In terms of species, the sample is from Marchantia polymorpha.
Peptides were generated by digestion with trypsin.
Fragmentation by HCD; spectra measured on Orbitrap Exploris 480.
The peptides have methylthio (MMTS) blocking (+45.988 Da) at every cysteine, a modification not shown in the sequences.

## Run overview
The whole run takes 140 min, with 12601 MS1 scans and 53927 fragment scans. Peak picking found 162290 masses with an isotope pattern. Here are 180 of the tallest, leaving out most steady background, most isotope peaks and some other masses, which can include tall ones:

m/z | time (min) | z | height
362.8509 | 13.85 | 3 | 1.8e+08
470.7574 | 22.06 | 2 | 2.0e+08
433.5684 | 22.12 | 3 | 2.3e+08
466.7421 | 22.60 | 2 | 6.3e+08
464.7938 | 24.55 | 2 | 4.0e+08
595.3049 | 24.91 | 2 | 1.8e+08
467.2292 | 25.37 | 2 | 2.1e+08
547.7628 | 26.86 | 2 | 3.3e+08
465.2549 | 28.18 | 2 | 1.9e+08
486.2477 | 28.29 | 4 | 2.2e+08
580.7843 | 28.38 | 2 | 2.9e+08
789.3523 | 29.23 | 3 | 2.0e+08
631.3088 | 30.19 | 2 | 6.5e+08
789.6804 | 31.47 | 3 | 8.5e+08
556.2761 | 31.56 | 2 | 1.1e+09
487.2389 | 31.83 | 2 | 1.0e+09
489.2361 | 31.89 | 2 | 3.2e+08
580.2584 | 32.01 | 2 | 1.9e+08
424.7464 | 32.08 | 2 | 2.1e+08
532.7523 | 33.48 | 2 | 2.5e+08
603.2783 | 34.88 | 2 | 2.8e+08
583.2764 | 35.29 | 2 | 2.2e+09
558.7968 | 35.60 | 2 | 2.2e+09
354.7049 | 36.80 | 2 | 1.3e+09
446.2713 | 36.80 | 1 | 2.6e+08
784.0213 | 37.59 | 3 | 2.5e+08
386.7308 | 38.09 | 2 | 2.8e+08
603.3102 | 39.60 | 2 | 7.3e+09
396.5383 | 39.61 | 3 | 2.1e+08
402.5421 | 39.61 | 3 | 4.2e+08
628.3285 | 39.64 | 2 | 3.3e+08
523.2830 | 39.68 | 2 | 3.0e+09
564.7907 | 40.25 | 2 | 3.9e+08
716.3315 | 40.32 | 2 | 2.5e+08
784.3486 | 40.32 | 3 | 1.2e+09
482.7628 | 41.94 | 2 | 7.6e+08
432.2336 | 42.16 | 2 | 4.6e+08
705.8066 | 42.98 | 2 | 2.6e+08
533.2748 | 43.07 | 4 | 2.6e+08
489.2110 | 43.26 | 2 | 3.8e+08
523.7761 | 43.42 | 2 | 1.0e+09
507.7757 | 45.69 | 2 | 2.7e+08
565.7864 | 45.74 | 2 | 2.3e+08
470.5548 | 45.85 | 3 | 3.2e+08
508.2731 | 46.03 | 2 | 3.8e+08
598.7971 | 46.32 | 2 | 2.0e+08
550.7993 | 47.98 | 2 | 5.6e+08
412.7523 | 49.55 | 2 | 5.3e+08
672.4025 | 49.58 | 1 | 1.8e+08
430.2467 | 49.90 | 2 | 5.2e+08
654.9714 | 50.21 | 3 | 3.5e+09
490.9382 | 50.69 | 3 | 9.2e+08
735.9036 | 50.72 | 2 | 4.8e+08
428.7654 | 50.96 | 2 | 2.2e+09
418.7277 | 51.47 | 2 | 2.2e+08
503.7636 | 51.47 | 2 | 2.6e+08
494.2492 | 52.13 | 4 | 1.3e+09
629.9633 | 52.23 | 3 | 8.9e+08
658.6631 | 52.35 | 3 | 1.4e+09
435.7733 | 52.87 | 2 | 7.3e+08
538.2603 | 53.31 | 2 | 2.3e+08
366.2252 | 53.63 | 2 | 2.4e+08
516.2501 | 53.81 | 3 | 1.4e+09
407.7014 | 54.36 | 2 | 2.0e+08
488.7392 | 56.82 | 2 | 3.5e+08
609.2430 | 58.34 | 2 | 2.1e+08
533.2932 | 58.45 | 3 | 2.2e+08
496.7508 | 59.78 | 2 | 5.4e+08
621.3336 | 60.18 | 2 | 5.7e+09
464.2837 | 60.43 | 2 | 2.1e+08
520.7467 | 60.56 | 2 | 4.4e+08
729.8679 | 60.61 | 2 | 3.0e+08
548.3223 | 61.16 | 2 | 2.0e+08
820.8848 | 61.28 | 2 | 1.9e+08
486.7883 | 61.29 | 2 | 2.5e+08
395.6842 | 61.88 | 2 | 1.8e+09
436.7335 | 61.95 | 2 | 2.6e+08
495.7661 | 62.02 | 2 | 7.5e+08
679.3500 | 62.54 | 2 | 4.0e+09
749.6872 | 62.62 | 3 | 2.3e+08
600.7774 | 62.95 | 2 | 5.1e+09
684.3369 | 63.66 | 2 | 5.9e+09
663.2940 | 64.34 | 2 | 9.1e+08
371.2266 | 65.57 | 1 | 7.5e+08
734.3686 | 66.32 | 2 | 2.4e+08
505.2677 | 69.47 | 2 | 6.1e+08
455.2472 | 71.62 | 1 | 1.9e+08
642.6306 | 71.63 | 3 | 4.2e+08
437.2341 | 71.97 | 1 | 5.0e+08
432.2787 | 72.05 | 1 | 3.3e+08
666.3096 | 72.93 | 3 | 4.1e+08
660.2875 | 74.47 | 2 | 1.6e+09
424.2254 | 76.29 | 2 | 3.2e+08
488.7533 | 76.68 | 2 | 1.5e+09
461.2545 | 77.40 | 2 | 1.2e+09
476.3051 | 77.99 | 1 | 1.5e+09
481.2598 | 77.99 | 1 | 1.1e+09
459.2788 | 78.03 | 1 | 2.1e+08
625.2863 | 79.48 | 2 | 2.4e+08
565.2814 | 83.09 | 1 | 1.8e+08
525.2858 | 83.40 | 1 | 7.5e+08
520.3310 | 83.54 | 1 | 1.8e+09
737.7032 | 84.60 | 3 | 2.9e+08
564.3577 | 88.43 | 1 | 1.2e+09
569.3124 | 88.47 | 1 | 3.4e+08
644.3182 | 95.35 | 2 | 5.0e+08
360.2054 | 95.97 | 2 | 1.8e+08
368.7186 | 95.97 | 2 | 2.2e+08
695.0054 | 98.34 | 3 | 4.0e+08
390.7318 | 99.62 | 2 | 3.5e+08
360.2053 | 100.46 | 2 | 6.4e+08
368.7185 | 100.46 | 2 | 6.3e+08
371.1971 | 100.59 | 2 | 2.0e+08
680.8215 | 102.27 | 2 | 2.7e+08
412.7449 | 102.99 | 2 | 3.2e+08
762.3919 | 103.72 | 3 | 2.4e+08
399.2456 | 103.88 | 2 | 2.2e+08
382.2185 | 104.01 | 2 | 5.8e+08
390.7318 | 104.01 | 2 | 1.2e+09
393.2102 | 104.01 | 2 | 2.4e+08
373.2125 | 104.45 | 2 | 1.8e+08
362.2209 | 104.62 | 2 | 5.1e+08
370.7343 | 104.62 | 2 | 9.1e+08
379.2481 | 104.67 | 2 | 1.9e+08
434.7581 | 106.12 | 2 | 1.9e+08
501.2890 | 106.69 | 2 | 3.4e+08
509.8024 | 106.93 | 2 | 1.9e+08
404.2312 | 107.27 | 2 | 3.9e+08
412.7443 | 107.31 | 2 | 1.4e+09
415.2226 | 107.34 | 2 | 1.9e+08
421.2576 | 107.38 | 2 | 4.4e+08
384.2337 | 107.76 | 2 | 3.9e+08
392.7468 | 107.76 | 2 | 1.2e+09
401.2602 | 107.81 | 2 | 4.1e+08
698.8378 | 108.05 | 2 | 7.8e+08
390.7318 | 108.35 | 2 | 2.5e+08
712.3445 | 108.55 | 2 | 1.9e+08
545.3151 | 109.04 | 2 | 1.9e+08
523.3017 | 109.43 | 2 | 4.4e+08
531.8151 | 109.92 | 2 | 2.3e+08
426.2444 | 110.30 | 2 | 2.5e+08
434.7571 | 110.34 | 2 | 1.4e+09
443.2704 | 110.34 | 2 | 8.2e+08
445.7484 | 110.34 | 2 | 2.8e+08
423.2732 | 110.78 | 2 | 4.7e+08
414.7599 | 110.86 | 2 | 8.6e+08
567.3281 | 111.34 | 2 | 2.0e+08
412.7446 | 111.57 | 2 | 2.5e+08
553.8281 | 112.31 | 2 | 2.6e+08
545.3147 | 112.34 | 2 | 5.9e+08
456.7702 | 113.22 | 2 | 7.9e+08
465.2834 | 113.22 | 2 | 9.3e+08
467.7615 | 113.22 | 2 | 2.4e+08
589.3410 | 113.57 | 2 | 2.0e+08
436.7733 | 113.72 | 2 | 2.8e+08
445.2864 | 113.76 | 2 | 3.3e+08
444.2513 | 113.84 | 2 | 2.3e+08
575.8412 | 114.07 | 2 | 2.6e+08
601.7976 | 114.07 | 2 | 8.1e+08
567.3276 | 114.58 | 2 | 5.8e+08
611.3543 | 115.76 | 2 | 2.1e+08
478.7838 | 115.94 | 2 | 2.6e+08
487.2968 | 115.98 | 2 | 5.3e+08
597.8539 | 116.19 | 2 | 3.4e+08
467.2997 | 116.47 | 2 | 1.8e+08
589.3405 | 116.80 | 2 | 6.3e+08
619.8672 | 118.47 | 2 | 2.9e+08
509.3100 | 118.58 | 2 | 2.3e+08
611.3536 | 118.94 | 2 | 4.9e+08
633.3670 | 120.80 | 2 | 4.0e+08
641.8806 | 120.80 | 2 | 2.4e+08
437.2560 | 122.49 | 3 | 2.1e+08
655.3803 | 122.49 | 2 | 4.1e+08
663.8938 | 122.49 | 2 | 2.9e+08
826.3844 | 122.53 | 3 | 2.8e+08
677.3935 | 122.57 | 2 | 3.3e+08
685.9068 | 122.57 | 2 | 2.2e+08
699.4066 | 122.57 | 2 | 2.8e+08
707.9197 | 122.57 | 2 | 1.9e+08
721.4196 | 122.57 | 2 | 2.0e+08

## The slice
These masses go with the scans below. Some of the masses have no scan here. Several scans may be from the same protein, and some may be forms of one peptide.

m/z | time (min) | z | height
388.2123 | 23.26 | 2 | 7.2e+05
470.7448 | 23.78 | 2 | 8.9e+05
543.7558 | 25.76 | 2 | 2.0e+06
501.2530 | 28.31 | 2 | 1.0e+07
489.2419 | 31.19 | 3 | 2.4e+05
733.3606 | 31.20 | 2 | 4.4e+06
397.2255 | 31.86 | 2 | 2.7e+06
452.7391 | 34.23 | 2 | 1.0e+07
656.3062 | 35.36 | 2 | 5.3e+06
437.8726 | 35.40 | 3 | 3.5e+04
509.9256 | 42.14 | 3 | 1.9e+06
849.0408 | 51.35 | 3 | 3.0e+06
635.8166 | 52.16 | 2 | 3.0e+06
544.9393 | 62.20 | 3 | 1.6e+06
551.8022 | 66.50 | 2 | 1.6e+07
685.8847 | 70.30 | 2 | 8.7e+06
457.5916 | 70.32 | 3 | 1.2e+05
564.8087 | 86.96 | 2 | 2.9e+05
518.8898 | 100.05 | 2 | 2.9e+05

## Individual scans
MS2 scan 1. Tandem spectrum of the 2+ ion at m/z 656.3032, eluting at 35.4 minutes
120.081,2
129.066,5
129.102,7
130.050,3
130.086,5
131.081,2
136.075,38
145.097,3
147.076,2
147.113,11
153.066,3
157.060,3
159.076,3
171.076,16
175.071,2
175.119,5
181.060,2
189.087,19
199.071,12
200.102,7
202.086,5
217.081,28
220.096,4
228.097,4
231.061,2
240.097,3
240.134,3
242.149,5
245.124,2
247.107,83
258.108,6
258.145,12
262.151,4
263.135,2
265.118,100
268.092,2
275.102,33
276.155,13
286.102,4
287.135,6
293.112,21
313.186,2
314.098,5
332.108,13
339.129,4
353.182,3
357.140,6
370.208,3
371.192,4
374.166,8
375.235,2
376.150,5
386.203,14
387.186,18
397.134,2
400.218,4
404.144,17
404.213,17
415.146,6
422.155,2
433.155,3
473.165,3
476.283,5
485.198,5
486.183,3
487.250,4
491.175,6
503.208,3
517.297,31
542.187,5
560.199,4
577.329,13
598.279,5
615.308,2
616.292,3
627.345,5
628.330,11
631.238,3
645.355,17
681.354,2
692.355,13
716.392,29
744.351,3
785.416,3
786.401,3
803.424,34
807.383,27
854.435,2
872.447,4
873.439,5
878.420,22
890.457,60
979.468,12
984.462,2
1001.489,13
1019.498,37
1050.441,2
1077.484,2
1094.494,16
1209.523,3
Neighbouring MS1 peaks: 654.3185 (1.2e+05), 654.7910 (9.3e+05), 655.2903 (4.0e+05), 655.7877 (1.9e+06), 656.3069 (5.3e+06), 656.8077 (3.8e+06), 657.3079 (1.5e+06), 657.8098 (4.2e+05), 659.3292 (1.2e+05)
Best candidate: EYESSAQLQEK 99%
Protein: Uncharacterized protein (AXG93_3256s1110, A0A176VM78)
Identified fragments: a2 at 265.118 | y8 at 890.457 | imm(Y) at 136.075 | y9 at 1019.498 | y7 at 803.424 | b2-H2O at 275.102 | y4 at 517.297 | y6 at 716.392 | b2 at 293.112 | y3-NH3 at 387.186 | y5 at 645.355 | y3 at 404.213 | b3-H2O at 404.144 | y3-H2O at 386.203 | y2 at 276.155 | y9-H2O at 1001.489 | y2-H2O at 258.145 | y5-NH3 at 628.330 | y1 at 147.113 | int(SSAQ) at 374.166 | int(AQ) at 200.102 | y1-H2O at 129.102 | int(QE) at 258.108 | b4-H2O at 491.175 | int(SAQ) at 287.135 | int(QL) at 242.149 | y1-NH3 at 130.086 | y5-H2O at 627.345 | y8-H2O at 872.447 | int(LQE) at 371.192 | int(SAQL) at 400.218 | int(QLQ) at 370.208 | int(QE-H2O) at 240.097 | y7-NH3 at 786.401 | int(SS-H2O) at 157.060 | int(SA) at 159.076 | int(LQE-H2O) at 353.182 | y7-H2O at 785.416 | int(SS-CO) at 147.076 | b3 at 422.155 | int(AQL) at 313.186 | int(SS) at 175.071 | int(SA-CO) at 131.081
Probably mixed in: TDDTADDTTLSR, 2+, precursor 655.79. Ions: y1 at 175.119 | b2 at 217.081 | y2 at 262.151 | b3 at 332.108 | y3 at 375.235 | b4 at 433.155 | y4 at 476.283 | y5 at 577.329 | y6 at 692.355 | y7 at 807.383 | y8 at 878.420 | y9 at 979.468 | y10 at 1094.494 | y11 at 1209.523

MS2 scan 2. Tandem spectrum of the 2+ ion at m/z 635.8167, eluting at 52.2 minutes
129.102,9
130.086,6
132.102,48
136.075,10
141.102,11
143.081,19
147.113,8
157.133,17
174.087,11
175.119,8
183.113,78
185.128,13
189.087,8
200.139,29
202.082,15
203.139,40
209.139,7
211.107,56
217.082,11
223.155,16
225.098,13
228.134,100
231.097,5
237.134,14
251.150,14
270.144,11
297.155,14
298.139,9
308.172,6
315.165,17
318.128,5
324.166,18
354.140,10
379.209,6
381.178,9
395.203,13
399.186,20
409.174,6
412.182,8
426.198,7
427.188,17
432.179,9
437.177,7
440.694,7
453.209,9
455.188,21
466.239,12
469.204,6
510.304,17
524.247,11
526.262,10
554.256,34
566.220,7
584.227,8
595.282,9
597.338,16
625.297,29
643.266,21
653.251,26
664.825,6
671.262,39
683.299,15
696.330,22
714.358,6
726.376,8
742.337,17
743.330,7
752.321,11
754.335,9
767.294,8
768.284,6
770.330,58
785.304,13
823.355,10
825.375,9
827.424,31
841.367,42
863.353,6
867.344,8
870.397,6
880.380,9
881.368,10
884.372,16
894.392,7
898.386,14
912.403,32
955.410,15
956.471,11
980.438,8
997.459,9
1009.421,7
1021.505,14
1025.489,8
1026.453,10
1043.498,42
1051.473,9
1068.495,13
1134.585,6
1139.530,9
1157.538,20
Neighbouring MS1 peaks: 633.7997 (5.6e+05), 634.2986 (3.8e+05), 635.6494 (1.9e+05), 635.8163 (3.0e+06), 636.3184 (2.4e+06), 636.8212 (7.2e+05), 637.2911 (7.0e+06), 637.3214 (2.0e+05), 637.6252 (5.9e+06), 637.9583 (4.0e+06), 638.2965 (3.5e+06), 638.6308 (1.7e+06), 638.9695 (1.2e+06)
Best candidate: LNSETESHVAAL 99%
Protein: Uncharacterized protein (AXG93_3256s1110, A0A176VM78)
Identified fragments: b2 at 228.134 | b2-NH3 at 211.107 | y1 at 132.102 | y10 at 1043.498 | y2 at 203.139 | y8 at 827.424 | a2 at 200.139 | int(TESH) at 455.188 | y11 at 1157.538 | int(SHV) at 324.166 | b3 at 315.165 | y5 at 510.304 | y6 at 597.338 | b8 at 898.386 | b3-H2O at 297.155 | y2-H2O at 185.128 | int(SHVA) at 395.203 | b10 at 1068.495 | y9 at 956.471 | b8-NH3 at 881.368 | int(ESH) at 354.140 | int(ESHV) at 453.209 | b9 at 997.459 | b3-NH3 at 298.139 | b8-H2O at 880.380 | b10-NH3 at 1051.473 | b11 at 1139.530 | b9-NH3 at 980.438 | y10-H2O at 1025.489 | y7 at 726.376 | b8-H2O++ at 440.694 | b4-H2O at 426.198 | int(HVA) at 308.172 | a8 at 870.397 | int(HVAA) at 379.209 | int(SET) at 318.128

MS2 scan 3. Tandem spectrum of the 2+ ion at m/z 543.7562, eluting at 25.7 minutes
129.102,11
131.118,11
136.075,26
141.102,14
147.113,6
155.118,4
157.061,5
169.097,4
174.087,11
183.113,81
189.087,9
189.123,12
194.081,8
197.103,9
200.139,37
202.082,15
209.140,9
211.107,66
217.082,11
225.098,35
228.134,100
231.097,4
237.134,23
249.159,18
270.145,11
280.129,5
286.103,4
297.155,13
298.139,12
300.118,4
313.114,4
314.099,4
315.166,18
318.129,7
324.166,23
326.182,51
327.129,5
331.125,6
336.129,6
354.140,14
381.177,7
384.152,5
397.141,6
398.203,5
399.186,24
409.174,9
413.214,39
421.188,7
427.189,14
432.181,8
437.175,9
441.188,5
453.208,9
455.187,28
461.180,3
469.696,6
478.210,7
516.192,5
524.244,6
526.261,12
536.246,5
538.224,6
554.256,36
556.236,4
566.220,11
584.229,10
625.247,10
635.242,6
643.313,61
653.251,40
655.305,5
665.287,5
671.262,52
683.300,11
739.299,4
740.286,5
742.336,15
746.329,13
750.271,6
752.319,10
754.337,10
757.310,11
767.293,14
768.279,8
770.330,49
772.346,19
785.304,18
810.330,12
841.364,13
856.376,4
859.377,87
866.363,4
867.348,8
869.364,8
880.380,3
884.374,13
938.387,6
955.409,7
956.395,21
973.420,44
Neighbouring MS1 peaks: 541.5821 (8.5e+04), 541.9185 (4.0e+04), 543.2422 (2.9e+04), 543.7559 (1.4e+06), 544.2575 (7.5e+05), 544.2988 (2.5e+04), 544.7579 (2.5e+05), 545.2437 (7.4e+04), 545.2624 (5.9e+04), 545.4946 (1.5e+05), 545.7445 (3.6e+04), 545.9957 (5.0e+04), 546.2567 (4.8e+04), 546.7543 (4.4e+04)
Against scan 2, this peptide measures about 184.12 Da lighter. Shared peaks include scan 2's b2 and b3. Moved by the same mass: scan 2's y5 to 326.182 (y3 here), y6 to 413.214 (y4 here), y9 to 772.346 (y7 here), y10 to 859.377 (y8 here), y11 to 973.420 (y9 here).
Best candidate: LNSETESHVA 99%
Protein: Uncharacterized protein (AXG93_3256s1110, A0A176VM78)
Identified fragments: b2 at 228.134 | y8 at 859.377 | b2-NH3 at 211.107 | y3 at 326.182 | y9 at 973.420 | y4 at 413.214 | a2 at 200.139 | int(SH) at 225.098 | int(TESH) at 455.187 | int(SHV) at 324.166 | int(HV) at 237.134 | y9-NH3 at 956.395 | y7 at 772.346 | b3 at 315.166 | int(NS) at 202.082 | int(ESH) at 354.140 | y8-H2O at 841.364 | b3-H2O at 297.155 | b3-NH3 at 298.139 | y2 at 189.123 | int(NS-CO) at 174.087 | int(SE) at 217.082 | y7-H2O at 754.337 | int(ESHV) at 453.208 | int(SH-CO) at 197.103 | int(SE-CO) at 189.087 | int(HV-CO) at 209.140 | y8-H2O++ at 421.188 | y9-H2O++ at 478.210 | y9-H2O at 955.409 | int(SET) at 318.129 | int(NSE) at 331.125 | y5-H2O at 524.244 | int(ESH-H2O) at 336.129 | b8-NH3++ at 441.188 | int(NSE-H2O) at 313.114 | int(SET-H2O) at 300.118 | int(ET) at 231.097 | b8-H2O at 880.380

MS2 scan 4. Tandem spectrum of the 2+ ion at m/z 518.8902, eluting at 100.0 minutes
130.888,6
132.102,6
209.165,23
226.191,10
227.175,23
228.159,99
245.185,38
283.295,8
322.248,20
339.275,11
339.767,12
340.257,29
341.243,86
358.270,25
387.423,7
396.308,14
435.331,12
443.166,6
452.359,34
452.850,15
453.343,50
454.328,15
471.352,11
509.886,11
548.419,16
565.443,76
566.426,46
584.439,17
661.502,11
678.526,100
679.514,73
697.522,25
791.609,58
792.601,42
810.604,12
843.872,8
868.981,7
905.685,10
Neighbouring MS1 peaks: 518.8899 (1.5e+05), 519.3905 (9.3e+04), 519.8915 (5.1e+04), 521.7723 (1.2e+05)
Best candidate: LLLLLLLLI 35% / IILLLIIII 10% / ILLLIIIII 10% / LLLIIIIII 10% / anything else 35%
Protein: Uncharacterized protein (AXG93_3256s1110, A0A176VM78), if the peptide is right
Identified fragments (top candidate): b6 at 679.514 | b4 at 453.343 | b5 at 566.426 | b7 at 792.601 | y2 at 245.185 | b3 at 340.257 | y6 at 697.522 | y3 at 358.270 | b2 at 227.175 | b2-H2O at 209.165 | b3-H2O at 322.248 | y5 at 584.439 | b5-H2O at 548.419 | y7 at 810.604 | b4-H2O at 435.331 | y4 at 471.352 | b6-H2O at 661.502 | prec-H2O++ at 509.886 | b8 at 905.685 | y1 at 132.102

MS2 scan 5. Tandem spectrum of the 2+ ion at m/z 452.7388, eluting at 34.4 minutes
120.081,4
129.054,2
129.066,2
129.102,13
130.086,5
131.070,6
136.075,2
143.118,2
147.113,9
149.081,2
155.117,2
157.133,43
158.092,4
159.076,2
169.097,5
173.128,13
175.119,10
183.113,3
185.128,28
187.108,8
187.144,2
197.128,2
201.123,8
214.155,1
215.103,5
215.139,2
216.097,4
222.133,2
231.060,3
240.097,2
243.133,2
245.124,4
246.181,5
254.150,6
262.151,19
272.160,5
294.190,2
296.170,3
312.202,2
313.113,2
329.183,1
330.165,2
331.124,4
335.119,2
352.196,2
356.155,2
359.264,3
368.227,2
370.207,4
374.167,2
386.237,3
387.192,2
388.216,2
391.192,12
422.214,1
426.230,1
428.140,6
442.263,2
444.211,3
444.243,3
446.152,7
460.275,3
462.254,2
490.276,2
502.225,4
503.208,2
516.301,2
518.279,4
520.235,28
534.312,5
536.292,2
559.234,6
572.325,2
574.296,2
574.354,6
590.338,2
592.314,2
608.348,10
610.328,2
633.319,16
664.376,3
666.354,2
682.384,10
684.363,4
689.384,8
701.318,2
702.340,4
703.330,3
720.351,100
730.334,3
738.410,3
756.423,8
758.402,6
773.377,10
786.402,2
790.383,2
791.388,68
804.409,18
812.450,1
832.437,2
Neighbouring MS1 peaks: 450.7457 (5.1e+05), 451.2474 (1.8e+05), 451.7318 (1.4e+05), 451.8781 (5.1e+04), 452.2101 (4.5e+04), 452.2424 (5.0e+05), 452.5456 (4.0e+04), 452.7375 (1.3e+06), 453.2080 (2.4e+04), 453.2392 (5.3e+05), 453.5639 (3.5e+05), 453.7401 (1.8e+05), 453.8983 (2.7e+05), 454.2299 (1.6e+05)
Best candidate: IASLEESR 99%
Protein: Uncharacterized protein (AXG93_3256s1110, A0A176VM78)
Identified fragments: y6 at 720.351 | y7 at 791.388 | a2 at 157.133 | b2 at 185.128 | y4 at 520.235 | y2 at 262.151 | y5 at 633.319 | int(SL-CO) at 173.128 | y3 at 391.192 | y1 at 175.119 | y7-H2O at 773.377 | int(SL) at 201.123 | b3-H2O at 254.150 | b3 at 272.160 | y1-NH3 at 158.092 | y6-H2O at 702.340 | y2-NH3 at 245.124 | y4-H2O at 502.225 | int(SL-H2O) at 183.113 | y6-NH3 at 703.330 | int(AS) at 159.076 | y7-H2O++ at 387.192 | int(SLE) at 330.165 | int(LE-CO) at 215.139 | y3-NH3 at 374.167 | y4-NH3 at 503.208 | int(LE) at 243.133

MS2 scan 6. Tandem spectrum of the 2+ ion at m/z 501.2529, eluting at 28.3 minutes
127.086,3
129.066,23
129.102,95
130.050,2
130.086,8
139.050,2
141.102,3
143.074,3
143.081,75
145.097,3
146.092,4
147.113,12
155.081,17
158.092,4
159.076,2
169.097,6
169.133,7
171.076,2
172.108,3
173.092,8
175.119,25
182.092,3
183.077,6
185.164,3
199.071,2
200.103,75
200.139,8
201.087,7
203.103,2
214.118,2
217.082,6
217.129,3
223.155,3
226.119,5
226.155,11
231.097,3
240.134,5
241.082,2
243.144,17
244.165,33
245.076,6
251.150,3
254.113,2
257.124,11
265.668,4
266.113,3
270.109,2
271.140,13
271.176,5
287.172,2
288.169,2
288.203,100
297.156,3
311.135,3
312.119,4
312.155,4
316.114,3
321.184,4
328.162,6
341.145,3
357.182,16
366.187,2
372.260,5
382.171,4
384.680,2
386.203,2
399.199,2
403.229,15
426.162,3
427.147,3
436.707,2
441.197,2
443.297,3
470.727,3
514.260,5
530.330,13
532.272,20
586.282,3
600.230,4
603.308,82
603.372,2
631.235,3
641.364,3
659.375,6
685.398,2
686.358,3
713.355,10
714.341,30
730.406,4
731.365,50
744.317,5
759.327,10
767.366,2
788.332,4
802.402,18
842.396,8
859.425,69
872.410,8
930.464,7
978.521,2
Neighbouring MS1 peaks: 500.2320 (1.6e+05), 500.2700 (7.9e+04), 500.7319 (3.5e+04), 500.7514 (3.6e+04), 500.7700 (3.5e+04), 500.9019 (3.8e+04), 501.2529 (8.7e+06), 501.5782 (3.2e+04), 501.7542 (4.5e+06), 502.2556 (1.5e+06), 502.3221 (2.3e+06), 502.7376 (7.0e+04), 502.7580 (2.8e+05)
Best candidate: AAGAQAEDLR 99%
Protein: Uncharacterized protein (AXG93_3256s1110, A0A176VM78)
Identified fragments: y2 at 288.203 | y5 at 603.308 | b2 at 143.081 | b3 at 200.103 | y8 at 859.425 | y6 at 731.365 | y6-NH3 at 714.341 | y1 at 175.119 | int(AG) at 129.066 | y4 at 532.272 | y7 at 802.402 | a4 at 243.144 | y6-H2O++ at 357.182 | y3 at 403.229 | b4 at 271.140 | int(GAQ) at 257.124 | y6-H2O at 713.355 | int(AE-CO) at 173.092 | y8-NH3 at 842.396 | int(AE) at 201.087 | y9 at 930.464 | int(ED) at 245.076 | int(AE-H2O) at 183.077 | int(ED-CO) at 217.082 | int(AGAQ) at 328.162 | y2-NH3 at 271.176 | y4-H2O at 514.260 | y1-NH3 at 158.092 | b5-NH3 at 382.171 | int(AED) at 316.114 | a3 at 172.108 | y5-NH3 at 586.282 | b3-H2O at 182.092 | y6++ at 366.187 | y3-NH3 at 386.203 | b5 at 399.199

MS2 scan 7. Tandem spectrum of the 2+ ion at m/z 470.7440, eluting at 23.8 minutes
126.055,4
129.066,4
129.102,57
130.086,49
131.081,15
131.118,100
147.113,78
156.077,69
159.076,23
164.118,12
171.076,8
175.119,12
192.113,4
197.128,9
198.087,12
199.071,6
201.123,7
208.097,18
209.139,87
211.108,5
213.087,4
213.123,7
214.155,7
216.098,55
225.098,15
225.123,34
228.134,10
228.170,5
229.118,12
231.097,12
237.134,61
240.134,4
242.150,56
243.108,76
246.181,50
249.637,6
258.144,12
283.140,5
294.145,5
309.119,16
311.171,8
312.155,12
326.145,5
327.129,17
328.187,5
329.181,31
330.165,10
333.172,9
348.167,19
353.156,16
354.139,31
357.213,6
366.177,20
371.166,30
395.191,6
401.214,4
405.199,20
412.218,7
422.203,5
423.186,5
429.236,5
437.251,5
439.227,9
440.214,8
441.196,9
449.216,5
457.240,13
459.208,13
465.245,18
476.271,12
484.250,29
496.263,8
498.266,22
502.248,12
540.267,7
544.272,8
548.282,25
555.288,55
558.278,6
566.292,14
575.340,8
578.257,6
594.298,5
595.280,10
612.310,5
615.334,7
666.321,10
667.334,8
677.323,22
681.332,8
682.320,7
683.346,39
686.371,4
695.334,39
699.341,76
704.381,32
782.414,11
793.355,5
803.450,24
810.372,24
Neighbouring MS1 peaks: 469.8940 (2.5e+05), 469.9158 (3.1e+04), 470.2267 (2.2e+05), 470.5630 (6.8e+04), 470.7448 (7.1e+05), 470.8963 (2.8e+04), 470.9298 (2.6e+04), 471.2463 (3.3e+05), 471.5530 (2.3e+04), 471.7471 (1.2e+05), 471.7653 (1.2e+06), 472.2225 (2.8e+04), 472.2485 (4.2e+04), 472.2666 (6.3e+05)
Best candidate: LQSQIQSH 99%
Protein: Uncharacterized protein (AXG93_3256s1110, A0A176VM78)
Identified fragments: y6 at 699.341 | y2 at 243.108 | y1 at 156.077 | b2 at 242.150 | b2-NH3 at 225.123 | y3-NH3 at 354.139 | b3 at 329.181 | y3 at 371.166 | y4 at 484.250 | y7-NH3 at 810.372 | y7-H2O++ at 405.199 | y3-H2O at 353.156 | y2-H2O at 225.098 | b4 at 457.240 | b3-NH3 at 312.155 | y5-NH3 at 595.280 | b4-H2O at 439.227 | b4-NH3 at 440.214 | y6-H2O at 681.332 | b3-H2O at 311.171 | a2 at 214.155 | y6-NH3 at 682.320 | y5-H2O at 594.298 | y5 at 612.310

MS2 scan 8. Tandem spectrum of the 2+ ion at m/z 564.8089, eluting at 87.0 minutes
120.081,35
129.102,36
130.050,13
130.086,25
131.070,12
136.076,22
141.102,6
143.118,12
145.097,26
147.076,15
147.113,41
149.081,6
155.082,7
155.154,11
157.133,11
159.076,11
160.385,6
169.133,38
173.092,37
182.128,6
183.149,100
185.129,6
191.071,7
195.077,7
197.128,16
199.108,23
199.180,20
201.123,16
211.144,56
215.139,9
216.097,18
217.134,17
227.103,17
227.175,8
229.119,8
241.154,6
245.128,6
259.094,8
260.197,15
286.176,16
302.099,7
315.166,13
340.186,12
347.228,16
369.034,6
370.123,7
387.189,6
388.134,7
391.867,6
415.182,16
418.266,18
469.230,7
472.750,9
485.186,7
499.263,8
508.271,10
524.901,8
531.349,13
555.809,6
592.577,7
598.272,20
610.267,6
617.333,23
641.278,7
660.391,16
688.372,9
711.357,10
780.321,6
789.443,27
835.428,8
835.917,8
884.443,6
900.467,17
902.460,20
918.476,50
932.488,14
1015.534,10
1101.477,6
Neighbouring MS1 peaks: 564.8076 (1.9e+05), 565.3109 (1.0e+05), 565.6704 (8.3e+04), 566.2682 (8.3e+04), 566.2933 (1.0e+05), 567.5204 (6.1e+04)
Best candidate: not identified

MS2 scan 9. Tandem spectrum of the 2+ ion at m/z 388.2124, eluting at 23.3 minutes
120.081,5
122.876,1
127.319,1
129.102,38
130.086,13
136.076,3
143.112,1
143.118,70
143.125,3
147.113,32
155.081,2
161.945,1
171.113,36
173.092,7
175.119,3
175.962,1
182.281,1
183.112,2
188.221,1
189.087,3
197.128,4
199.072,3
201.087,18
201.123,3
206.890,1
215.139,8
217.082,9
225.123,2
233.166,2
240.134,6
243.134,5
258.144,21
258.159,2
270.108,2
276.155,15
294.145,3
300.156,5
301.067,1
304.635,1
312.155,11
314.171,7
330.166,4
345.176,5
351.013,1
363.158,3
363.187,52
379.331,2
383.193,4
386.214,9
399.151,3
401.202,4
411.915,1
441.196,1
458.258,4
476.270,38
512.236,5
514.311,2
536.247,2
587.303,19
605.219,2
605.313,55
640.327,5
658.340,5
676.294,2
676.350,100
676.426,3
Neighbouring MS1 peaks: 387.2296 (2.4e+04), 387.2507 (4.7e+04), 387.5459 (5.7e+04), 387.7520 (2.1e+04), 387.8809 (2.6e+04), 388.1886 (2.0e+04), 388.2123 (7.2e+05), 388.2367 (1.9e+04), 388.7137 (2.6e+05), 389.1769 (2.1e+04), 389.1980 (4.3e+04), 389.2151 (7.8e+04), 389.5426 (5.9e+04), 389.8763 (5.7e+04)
Best candidate: VAELSEK 99%
Protein: Uncharacterized protein (AXG93_3256s1110, A0A176VM78)
Identified fragments: y6 at 676.350 | a2 at 143.118 | y5 at 605.313 | y3 at 363.187 | y4 at 476.270 | y1-H2O at 129.102 | b2 at 171.113 | y1 at 147.113 | y2-H2O at 258.144 | y5-H2O at 587.303 | int(AE) at 201.087 | y2 at 276.155 | y1-NH3 at 130.086 | int(SE) at 217.082 | int(EL-CO) at 215.139 | int(AE-CO) at 173.092 | int(AEL) at 314.171 | b3 at 300.156 | y3-H2O at 345.176 | int(EL) at 243.134 | y6-H2O at 658.340 | y4-H2O at 458.258 | int(AELS) at 401.202 | y6-NH3++ at 330.166 | int(SE-H2O) at 199.072 | int(LS) at 201.123 | int(SE-CO) at 189.087 | int(EL-H2O) at 225.123 | int(LS-H2O) at 183.112

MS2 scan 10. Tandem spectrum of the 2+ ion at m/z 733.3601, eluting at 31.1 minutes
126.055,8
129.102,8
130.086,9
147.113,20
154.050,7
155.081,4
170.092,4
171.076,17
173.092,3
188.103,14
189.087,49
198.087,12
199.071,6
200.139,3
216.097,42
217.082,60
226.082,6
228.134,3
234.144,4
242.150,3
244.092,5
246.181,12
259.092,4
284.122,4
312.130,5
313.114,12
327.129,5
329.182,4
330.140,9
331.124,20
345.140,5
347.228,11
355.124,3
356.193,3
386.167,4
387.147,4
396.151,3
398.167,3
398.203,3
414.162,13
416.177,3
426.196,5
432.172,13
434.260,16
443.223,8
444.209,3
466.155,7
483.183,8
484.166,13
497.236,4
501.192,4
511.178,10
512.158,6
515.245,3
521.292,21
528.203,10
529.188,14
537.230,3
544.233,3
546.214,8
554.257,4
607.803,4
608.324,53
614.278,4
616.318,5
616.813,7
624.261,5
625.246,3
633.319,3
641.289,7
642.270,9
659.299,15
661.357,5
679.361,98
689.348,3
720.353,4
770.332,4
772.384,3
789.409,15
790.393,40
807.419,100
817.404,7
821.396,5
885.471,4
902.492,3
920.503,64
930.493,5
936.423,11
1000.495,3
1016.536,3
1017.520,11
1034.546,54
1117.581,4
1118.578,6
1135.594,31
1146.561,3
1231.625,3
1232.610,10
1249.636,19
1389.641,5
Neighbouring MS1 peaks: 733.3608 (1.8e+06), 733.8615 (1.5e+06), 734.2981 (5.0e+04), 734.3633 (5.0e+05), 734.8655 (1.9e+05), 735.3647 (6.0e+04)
Best candidate: SENTNLQASSSTVK 99%
Protein: Uncharacterized protein (AXG93_3256s1110, A0A176VM78)
Identified fragments: y8 at 807.419 | y7 at 679.361 | y9 at 920.503 | b2 at 217.082 | y10 at 1034.546 | y6 at 608.324 | a2 at 189.087 | int(NT) at 216.097 | y8-NH3 at 790.393 | y11 at 1135.594 | y5 at 521.292 | y1 at 147.113 | b3 at 331.124 | y12 at 1249.636 | y4 at 434.260 | b6 at 659.299 | y8-H2O at 789.409 | b5-NH3 at 529.188 | int(NT-CO) at 188.103 | b4 at 432.172 | b4-H2O at 414.162 | int(NT-H2O) at 198.087 | y2 at 246.181 | b3-H2O at 313.114 | y3 at 347.228 | y10-NH3 at 1017.520 | y12-NH3 at 1232.610 | b5-H2O at 528.203 | int(NTN) at 330.140 | y1-NH3 at 130.086 | b6-NH3 at 642.270 | b5 at 546.214 | y1-H2O at 129.102 | int(NTNL) at 443.223 | b6-H2O at 641.289 | y12-NH3++ at 616.813 | b2-H2O at 199.071 | int(EN-H2O) at 226.082 | int(NTN-H2O) at 312.130 | int(ENT-H2O) at 327.129 | int(ENT) at 345.140 | y7-H2O at 661.357 | int(EN) at 244.092 | y12-H2O++ at 616.318 | int(TNL) at 329.182 | y11-H2O at 1117.581 | b7-NH3 at 770.332 | int(NLQ) at 356.193 | y9-H2O at 902.492 | int(NL-CO) at 200.139 | int(NL) at 228.134 | y12-H2O at 1231.625 | y10-H2O at 1016.536 | int(LQ) at 242.150

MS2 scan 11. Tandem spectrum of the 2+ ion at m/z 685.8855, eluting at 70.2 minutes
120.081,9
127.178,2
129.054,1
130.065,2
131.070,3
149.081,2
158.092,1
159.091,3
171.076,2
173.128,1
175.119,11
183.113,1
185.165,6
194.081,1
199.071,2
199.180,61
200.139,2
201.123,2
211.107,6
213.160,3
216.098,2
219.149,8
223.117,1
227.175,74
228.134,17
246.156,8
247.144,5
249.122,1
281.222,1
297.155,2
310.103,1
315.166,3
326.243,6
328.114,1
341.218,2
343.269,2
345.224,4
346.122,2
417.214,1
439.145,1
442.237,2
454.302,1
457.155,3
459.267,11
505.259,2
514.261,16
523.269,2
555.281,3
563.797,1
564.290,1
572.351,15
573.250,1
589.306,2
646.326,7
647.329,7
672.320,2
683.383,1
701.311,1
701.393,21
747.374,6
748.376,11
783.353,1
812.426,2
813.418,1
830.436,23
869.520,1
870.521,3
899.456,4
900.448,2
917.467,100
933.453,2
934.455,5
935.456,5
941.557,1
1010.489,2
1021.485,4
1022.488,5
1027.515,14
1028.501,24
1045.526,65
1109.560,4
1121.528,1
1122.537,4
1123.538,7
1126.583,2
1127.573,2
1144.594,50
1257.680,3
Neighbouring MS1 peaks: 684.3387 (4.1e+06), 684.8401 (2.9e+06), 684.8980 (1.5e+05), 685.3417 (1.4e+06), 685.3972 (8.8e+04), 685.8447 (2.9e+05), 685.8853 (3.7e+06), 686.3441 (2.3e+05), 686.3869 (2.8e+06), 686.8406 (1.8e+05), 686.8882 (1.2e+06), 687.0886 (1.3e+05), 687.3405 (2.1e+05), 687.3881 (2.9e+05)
Best candidate: LLVQSEELNVAR 99%
Protein: Uncharacterized protein (AXG93_3256s1110, A0A176VM78)
Identified fragments: y8 at 917.467 | b2 at 227.175 | y9 at 1045.526 | a2 at 199.180 | y10 at 1144.594 | y9-NH3 at 1028.501 | y7 at 830.436 | y6 at 701.393 | int(VQ) at 228.134 | y9-H2O++ at 514.261 | y5 at 572.351 | y9-H2O at 1027.515 | y4 at 459.267 | y1 at 175.119 | y2 at 246.156 | b3 at 326.243 | int(LV-CO) at 185.165 | y8-H2O at 899.456 | y3 at 345.224 | y11 at 1257.680 | int(LV) at 213.160 | int(VQS) at 315.166 | int(QS) at 216.098 | y8-NH3 at 900.448 | int(LVQ) at 341.218 | y7-H2O at 812.426 | y10-NH3 at 1127.573 | int(VQS-H2O) at 297.155 | y4-NH3 at 442.237 | y9++ at 523.269 | int(SEE) at 346.122 | int(VQ-CO) at 200.139 | y10-H2O at 1126.583 | y1-NH3 at 158.092 | int(SEE-H2O) at 328.114 | y10-NH3++ at 564.290 | y10-H2O++ at 563.797 | b4 at 454.302 | y6-H2O at 683.383
Probably mixed in: VFTSWTGGGAAASR, 2+, precursor 684.34. Ions: b2 at 247.144 | y7 at 589.306 | y8 at 646.326 | y9 at 747.374 | y10 at 933.453 | y12 at 1121.528

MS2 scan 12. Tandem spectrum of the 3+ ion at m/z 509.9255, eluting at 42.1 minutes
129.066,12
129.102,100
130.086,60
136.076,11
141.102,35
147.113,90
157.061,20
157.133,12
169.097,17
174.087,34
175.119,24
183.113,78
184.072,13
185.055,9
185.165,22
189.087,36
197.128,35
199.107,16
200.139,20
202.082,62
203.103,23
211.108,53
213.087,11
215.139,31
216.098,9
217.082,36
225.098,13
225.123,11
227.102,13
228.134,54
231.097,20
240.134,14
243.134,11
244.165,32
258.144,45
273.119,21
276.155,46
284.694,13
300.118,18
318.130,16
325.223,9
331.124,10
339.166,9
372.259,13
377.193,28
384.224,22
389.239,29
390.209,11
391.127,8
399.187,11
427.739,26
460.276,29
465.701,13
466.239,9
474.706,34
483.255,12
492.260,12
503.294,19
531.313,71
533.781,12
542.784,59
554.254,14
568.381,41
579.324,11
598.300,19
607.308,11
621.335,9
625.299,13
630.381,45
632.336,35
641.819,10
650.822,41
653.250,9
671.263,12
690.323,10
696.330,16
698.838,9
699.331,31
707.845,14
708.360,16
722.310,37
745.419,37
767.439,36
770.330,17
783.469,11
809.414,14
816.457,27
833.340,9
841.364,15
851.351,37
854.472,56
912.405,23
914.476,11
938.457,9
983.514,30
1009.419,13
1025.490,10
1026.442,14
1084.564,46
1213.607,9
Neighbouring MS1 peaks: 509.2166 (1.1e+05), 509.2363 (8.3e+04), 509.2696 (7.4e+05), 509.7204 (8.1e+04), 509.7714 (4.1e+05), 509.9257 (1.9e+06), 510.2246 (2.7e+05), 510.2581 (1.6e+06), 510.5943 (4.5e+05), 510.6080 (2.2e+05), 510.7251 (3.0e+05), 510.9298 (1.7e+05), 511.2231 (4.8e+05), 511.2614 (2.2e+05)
Compared with scan 2, this peptide measures about 257.14 Da heavier. Recurring here: that scan's b2. Shifted by that mass: that scan's y1 to 389.239 (y3 here), y2 to 460.276 (y4 here), y5 to 767.439 (y7 here), y6 to 854.472 (y8 here), y7 to 983.514 (y9 here).
Best candidate: LNSETESHVAALEK 99%
Protein: Uncharacterized protein (AXG93_3256s1110, A0A176VM78)
Identified fragments: y1-H2O at 129.102 | y1 at 147.113 | y5 at 531.313 | int(NS) at 202.082 | y1-NH3 at 130.086 | y10++ at 542.784 | y8 at 854.472 | b2 at 228.134 | b2-NH3 at 211.108 | y2 at 276.155 | y10 at 1084.564 | y6 at 630.381 | y2-H2O at 258.144 | y12++ at 650.822 | y7 at 767.439 | int(SE-CO) at 189.087 | int(SE) at 217.082 | int(NS-CO) at 174.087 | y13-NH3++ at 699.331 | int(LE-CO) at 215.139 | y9 at 983.514 | y3 at 389.239 | y4 at 460.276 | y8++ at 427.739 | int(ET-CO) at 203.103 | y7++ at 384.224 | int(ET) at 231.097 | a2 at 200.139 | y11-H2O++ at 598.300 | int(SET-H2O) at 300.118 | int(SET) at 318.130 | y13++ at 707.845 | int(SH) at 225.098 | int(NS-H2O) at 184.072 | y10-H2O++ at 533.781 | y9++ at 492.260 | y9-H2O++ at 483.255 | int(LE) at 243.134 | int(ET-H2O) at 213.087 | int(LE-H2O) at 225.123 | y11++ at 607.308 | y12-H2O++ at 641.819 | int(NSE) at 331.124 | y11 at 1213.607 | y13-H2O++ at 698.838

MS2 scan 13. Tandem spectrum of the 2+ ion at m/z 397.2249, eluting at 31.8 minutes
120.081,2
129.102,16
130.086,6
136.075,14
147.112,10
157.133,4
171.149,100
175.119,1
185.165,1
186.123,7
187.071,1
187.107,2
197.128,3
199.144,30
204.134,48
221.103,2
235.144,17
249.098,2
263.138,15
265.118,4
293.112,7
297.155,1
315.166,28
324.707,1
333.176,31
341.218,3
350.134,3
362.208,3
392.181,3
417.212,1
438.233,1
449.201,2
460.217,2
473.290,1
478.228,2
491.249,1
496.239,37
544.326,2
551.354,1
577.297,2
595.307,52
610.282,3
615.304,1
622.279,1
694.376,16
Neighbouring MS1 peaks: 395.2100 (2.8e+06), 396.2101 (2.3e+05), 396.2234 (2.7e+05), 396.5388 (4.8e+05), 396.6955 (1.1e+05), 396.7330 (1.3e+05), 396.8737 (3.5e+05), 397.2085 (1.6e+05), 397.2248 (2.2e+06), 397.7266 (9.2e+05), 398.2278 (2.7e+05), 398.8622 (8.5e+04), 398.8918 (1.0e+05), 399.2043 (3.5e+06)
Best candidate: VVVYEGK 99%
Protein: Uncharacterized protein (AXG93_3256s1110, A0A176VM78)
Identified fragments: a2 at 171.149 | y5 at 595.307 | y2 at 204.134 | y4 at 496.239 | y3 at 333.176 | b2 at 199.144 | y3-H2O at 315.166 | int(VY-CO) at 235.144 | y6 at 694.376 | y1-H2O at 129.102 | int(VY) at 263.138 | imm(Y) at 136.075 | y1 at 147.112 | y2-H2O at 186.123 | int(YE) at 293.112 | y1-NH3 at 130.086 | int(YE-CO) at 265.118 | int(YEG) at 350.134 | int(VYE) at 392.181 | int(VVY) at 362.208 | y5-H2O at 577.297 | y2-NH3 at 187.107 | int(VYEG) at 449.201 | y4-H2O at 478.228 | int(VVYE) at 491.249 | int(EG) at 187.071

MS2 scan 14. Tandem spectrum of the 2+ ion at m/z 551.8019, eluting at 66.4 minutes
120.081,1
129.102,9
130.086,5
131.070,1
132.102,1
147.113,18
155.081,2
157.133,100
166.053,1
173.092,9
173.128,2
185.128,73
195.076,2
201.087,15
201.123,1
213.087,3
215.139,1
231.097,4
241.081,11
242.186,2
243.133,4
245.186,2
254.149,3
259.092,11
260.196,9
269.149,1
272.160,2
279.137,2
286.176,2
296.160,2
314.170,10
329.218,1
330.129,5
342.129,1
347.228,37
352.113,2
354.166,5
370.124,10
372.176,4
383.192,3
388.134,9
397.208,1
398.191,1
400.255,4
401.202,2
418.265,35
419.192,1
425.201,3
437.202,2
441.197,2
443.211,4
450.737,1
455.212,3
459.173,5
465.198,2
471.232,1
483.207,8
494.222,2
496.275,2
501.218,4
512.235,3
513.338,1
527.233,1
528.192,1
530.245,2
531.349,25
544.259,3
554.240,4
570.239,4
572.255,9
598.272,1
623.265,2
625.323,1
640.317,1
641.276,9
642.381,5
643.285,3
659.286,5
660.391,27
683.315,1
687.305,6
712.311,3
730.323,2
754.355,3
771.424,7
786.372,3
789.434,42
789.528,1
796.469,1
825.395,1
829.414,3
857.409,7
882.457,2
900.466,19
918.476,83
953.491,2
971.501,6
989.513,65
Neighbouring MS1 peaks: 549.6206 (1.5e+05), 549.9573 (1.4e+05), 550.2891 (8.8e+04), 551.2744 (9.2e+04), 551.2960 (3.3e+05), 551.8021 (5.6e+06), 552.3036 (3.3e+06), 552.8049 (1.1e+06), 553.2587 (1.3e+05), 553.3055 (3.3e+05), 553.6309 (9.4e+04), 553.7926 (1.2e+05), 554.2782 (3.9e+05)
Best candidate: LAEEELASLK 99%
Protein: Uncharacterized protein (AXG93_3256s1110, A0A176VM78)
Identified fragments: a2 at 157.133 | y8 at 918.476 | b2 at 185.128 | y9 at 989.513 | y7 at 789.434 | y3 at 347.228 | y4 at 418.265 | y6 at 660.391 | y5 at 531.349 | y8-H2O at 900.466 | y1 at 147.113 | int(AE) at 201.087 | int(EE) at 259.092 | int(EE-H2O) at 241.081 | b3 at 314.170 | int(EEE-H2O) at 370.124 | b5 at 572.255 | y2 at 260.196 | int(AE-CO) at 173.092 | int(EEE) at 388.134 | y1-H2O at 129.102 | y7-H2O at 771.424 | y9-H2O at 971.501 | y6-H2O at 642.381 | int(AEEE) at 459.173 | int(EEL-H2O) at 354.166 | y1-NH3 at 130.086 | int(AEE) at 330.129 | b4 at 443.211 | int(EEEL) at 501.218 | y4-H2O at 400.255 | int(EEL) at 372.176 | int(EE-CO) at 231.097 | int(EL) at 243.133 | b5-H2O at 554.240 | b4-H2O at 425.201 | int(LAS-H2O) at 254.149 | a5 at 544.259 | int(SL-CO) at 173.128 | int(LAS) at 272.160 | b3-H2O at 296.160 | y2-H2O at 242.186 | int(ELAS) at 401.202 | a3 at 286.176 | int(EL-CO) at 215.139 | b8-H2O at 825.395 | int(SL) at 201.123 | y3-H2O at 329.218 | y8-H2O++ at 450.737 | y5-H2O at 513.338

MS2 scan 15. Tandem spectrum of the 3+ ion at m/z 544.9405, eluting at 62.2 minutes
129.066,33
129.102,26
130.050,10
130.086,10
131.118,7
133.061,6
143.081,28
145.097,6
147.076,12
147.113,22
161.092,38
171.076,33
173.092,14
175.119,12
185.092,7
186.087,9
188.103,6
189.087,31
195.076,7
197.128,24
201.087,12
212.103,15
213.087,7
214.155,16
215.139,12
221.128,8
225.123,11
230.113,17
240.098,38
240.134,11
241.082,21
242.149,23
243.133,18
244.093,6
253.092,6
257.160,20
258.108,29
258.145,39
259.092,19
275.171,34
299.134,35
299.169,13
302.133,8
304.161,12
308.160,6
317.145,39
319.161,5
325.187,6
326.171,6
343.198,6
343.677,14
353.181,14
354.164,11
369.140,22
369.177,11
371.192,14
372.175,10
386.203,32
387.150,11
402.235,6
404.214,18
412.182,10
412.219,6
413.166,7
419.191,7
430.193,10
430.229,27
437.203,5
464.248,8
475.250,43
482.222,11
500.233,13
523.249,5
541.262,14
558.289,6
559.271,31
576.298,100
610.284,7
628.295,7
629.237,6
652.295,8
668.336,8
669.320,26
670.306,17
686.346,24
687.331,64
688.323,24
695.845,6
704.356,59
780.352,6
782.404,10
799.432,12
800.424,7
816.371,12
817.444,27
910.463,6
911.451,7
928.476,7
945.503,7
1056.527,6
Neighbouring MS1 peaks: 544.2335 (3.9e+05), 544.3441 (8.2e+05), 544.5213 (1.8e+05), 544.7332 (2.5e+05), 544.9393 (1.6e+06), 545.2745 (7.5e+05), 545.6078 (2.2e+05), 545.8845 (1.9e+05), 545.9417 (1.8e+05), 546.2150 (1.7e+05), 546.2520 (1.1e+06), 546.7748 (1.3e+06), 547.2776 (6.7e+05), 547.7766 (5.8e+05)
Best candidate: STQLEEQLQTAEQK 99%
Protein: Uncharacterized protein (AXG93_3256s1110, A0A176VM78)
Identified fragments: y5 at 576.298 | y6-NH3 at 687.331 | y6 at 704.356 | y4 at 475.250 | b3 at 317.145 | y2-NH3 at 258.145 | a2 at 161.092 | int(EQ-H2O) at 240.098 | b3-H2O at 299.134 | y2 at 275.171 | b2-H2O at 171.076 | y3-H2O at 386.203 | b2 at 189.087 | b5 at 559.271 | int(EQ) at 258.108 | b4 at 430.229 | y7 at 817.444 | y1-H2O at 129.102 | y6-H2O at 686.346 | int(QL) at 242.149 | int(EEQ-H2O) at 369.140 | y1 at 147.113 | int(EE-H2O) at 241.082 | y2-H2O at 257.160 | int(EE) at 259.092 | y3 at 404.214 | int(LE) at 243.133 | int(TQ) at 230.113 | b6-H2O at 670.306 | int(QL-CO) at 214.155 | int(TQ-H2O) at 212.103 | b5-H2O at 541.262 | y6-H2O++ at 343.677 | int(QLE-H2O) at 353.181 | int(TA) at 173.092 | int(QLE) at 371.192 | int(QLEE) at 500.233 | b7 at 816.371 | int(AE) at 201.087 | y7-H2O at 799.432 | int(LE-CO) at 215.139 | int(LE-H2O) at 225.123 | int(EEQ) at 387.150 | int(LEE-H2O) at 354.164 | int(LEE) at 372.175 | int(QTAE) at 430.193 | y1-NH3 at 130.086 | int(TAE) at 302.133 | y8-H2O++ at 464.248 | b8-H2O at 911.451 | y8 at 945.503 | y8-NH3 at 928.476 | b4-H2O at 412.219 | a4 at 402.235 | int(TQL) at 343.198 | int(TQL-H2O) at 325.187 | y9-H2O at 1056.527 | int(TA-CO) at 145.097 | y5-H2O at 558.289

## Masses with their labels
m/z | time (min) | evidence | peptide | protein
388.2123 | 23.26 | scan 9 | VAELSEK | Uncharacterized protein (A0A176VM78)
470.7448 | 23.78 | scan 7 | LQSQIQSH | Uncharacterized protein (A0A176VM78)
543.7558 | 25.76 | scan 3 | LNSETESHVA | Uncharacterized protein (A0A176VM78)
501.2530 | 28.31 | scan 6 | AAGAQAEDLR | Uncharacterized protein (A0A176VM78)
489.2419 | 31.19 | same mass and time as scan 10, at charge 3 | SENTNLQASSSTVK | Uncharacterized protein (A0A176VM78)
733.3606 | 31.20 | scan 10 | SENTNLQASSSTVK | Uncharacterized protein (A0A176VM78)
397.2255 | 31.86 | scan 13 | VVVYEGK | Uncharacterized protein (A0A176VM78)
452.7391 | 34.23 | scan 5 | IASLEESR | Uncharacterized protein (A0A176VM78)
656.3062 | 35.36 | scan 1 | EYESSAQLQEK | Uncharacterized protein (A0A176VM78)
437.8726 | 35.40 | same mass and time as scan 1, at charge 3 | EYESSAQLQEK | Uncharacterized protein (A0A176VM78)
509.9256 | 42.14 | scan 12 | LNSETESHVAALEK | Uncharacterized protein (A0A176VM78)
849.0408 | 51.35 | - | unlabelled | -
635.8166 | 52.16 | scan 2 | LNSETESHVAAL | Uncharacterized protein (A0A176VM78)
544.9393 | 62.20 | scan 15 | STQLEEQLQTAEQK | Uncharacterized protein (A0A176VM78)
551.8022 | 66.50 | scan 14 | LAEEELASLK | Uncharacterized protein (A0A176VM78)
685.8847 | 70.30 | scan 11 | LLVQSEELNVAR | Uncharacterized protein (A0A176VM78)
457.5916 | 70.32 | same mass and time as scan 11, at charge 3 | LLVQSEELNVAR | Uncharacterized protein (A0A176VM78)
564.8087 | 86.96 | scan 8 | unlabelled | -
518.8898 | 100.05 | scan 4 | LLLLLLLLI (only a guess) | Uncharacterized protein (A0A176VM78), if the peptide is right

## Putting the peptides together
- Scans 1, 2, 3, 5, 6, 7, 9, 10, 11, 12, 13, 14 and 15: 13 peptides of Uncharacterized protein (AXG93_3256s1110, A0A176VM78). These scans cover residues 387-410, 441-452, 464-473, 515-528, 561-568, 670-677, 694-700, 764-777, 780-790 and 806-812 of its 1312 residues. Scan 4 may belong here too.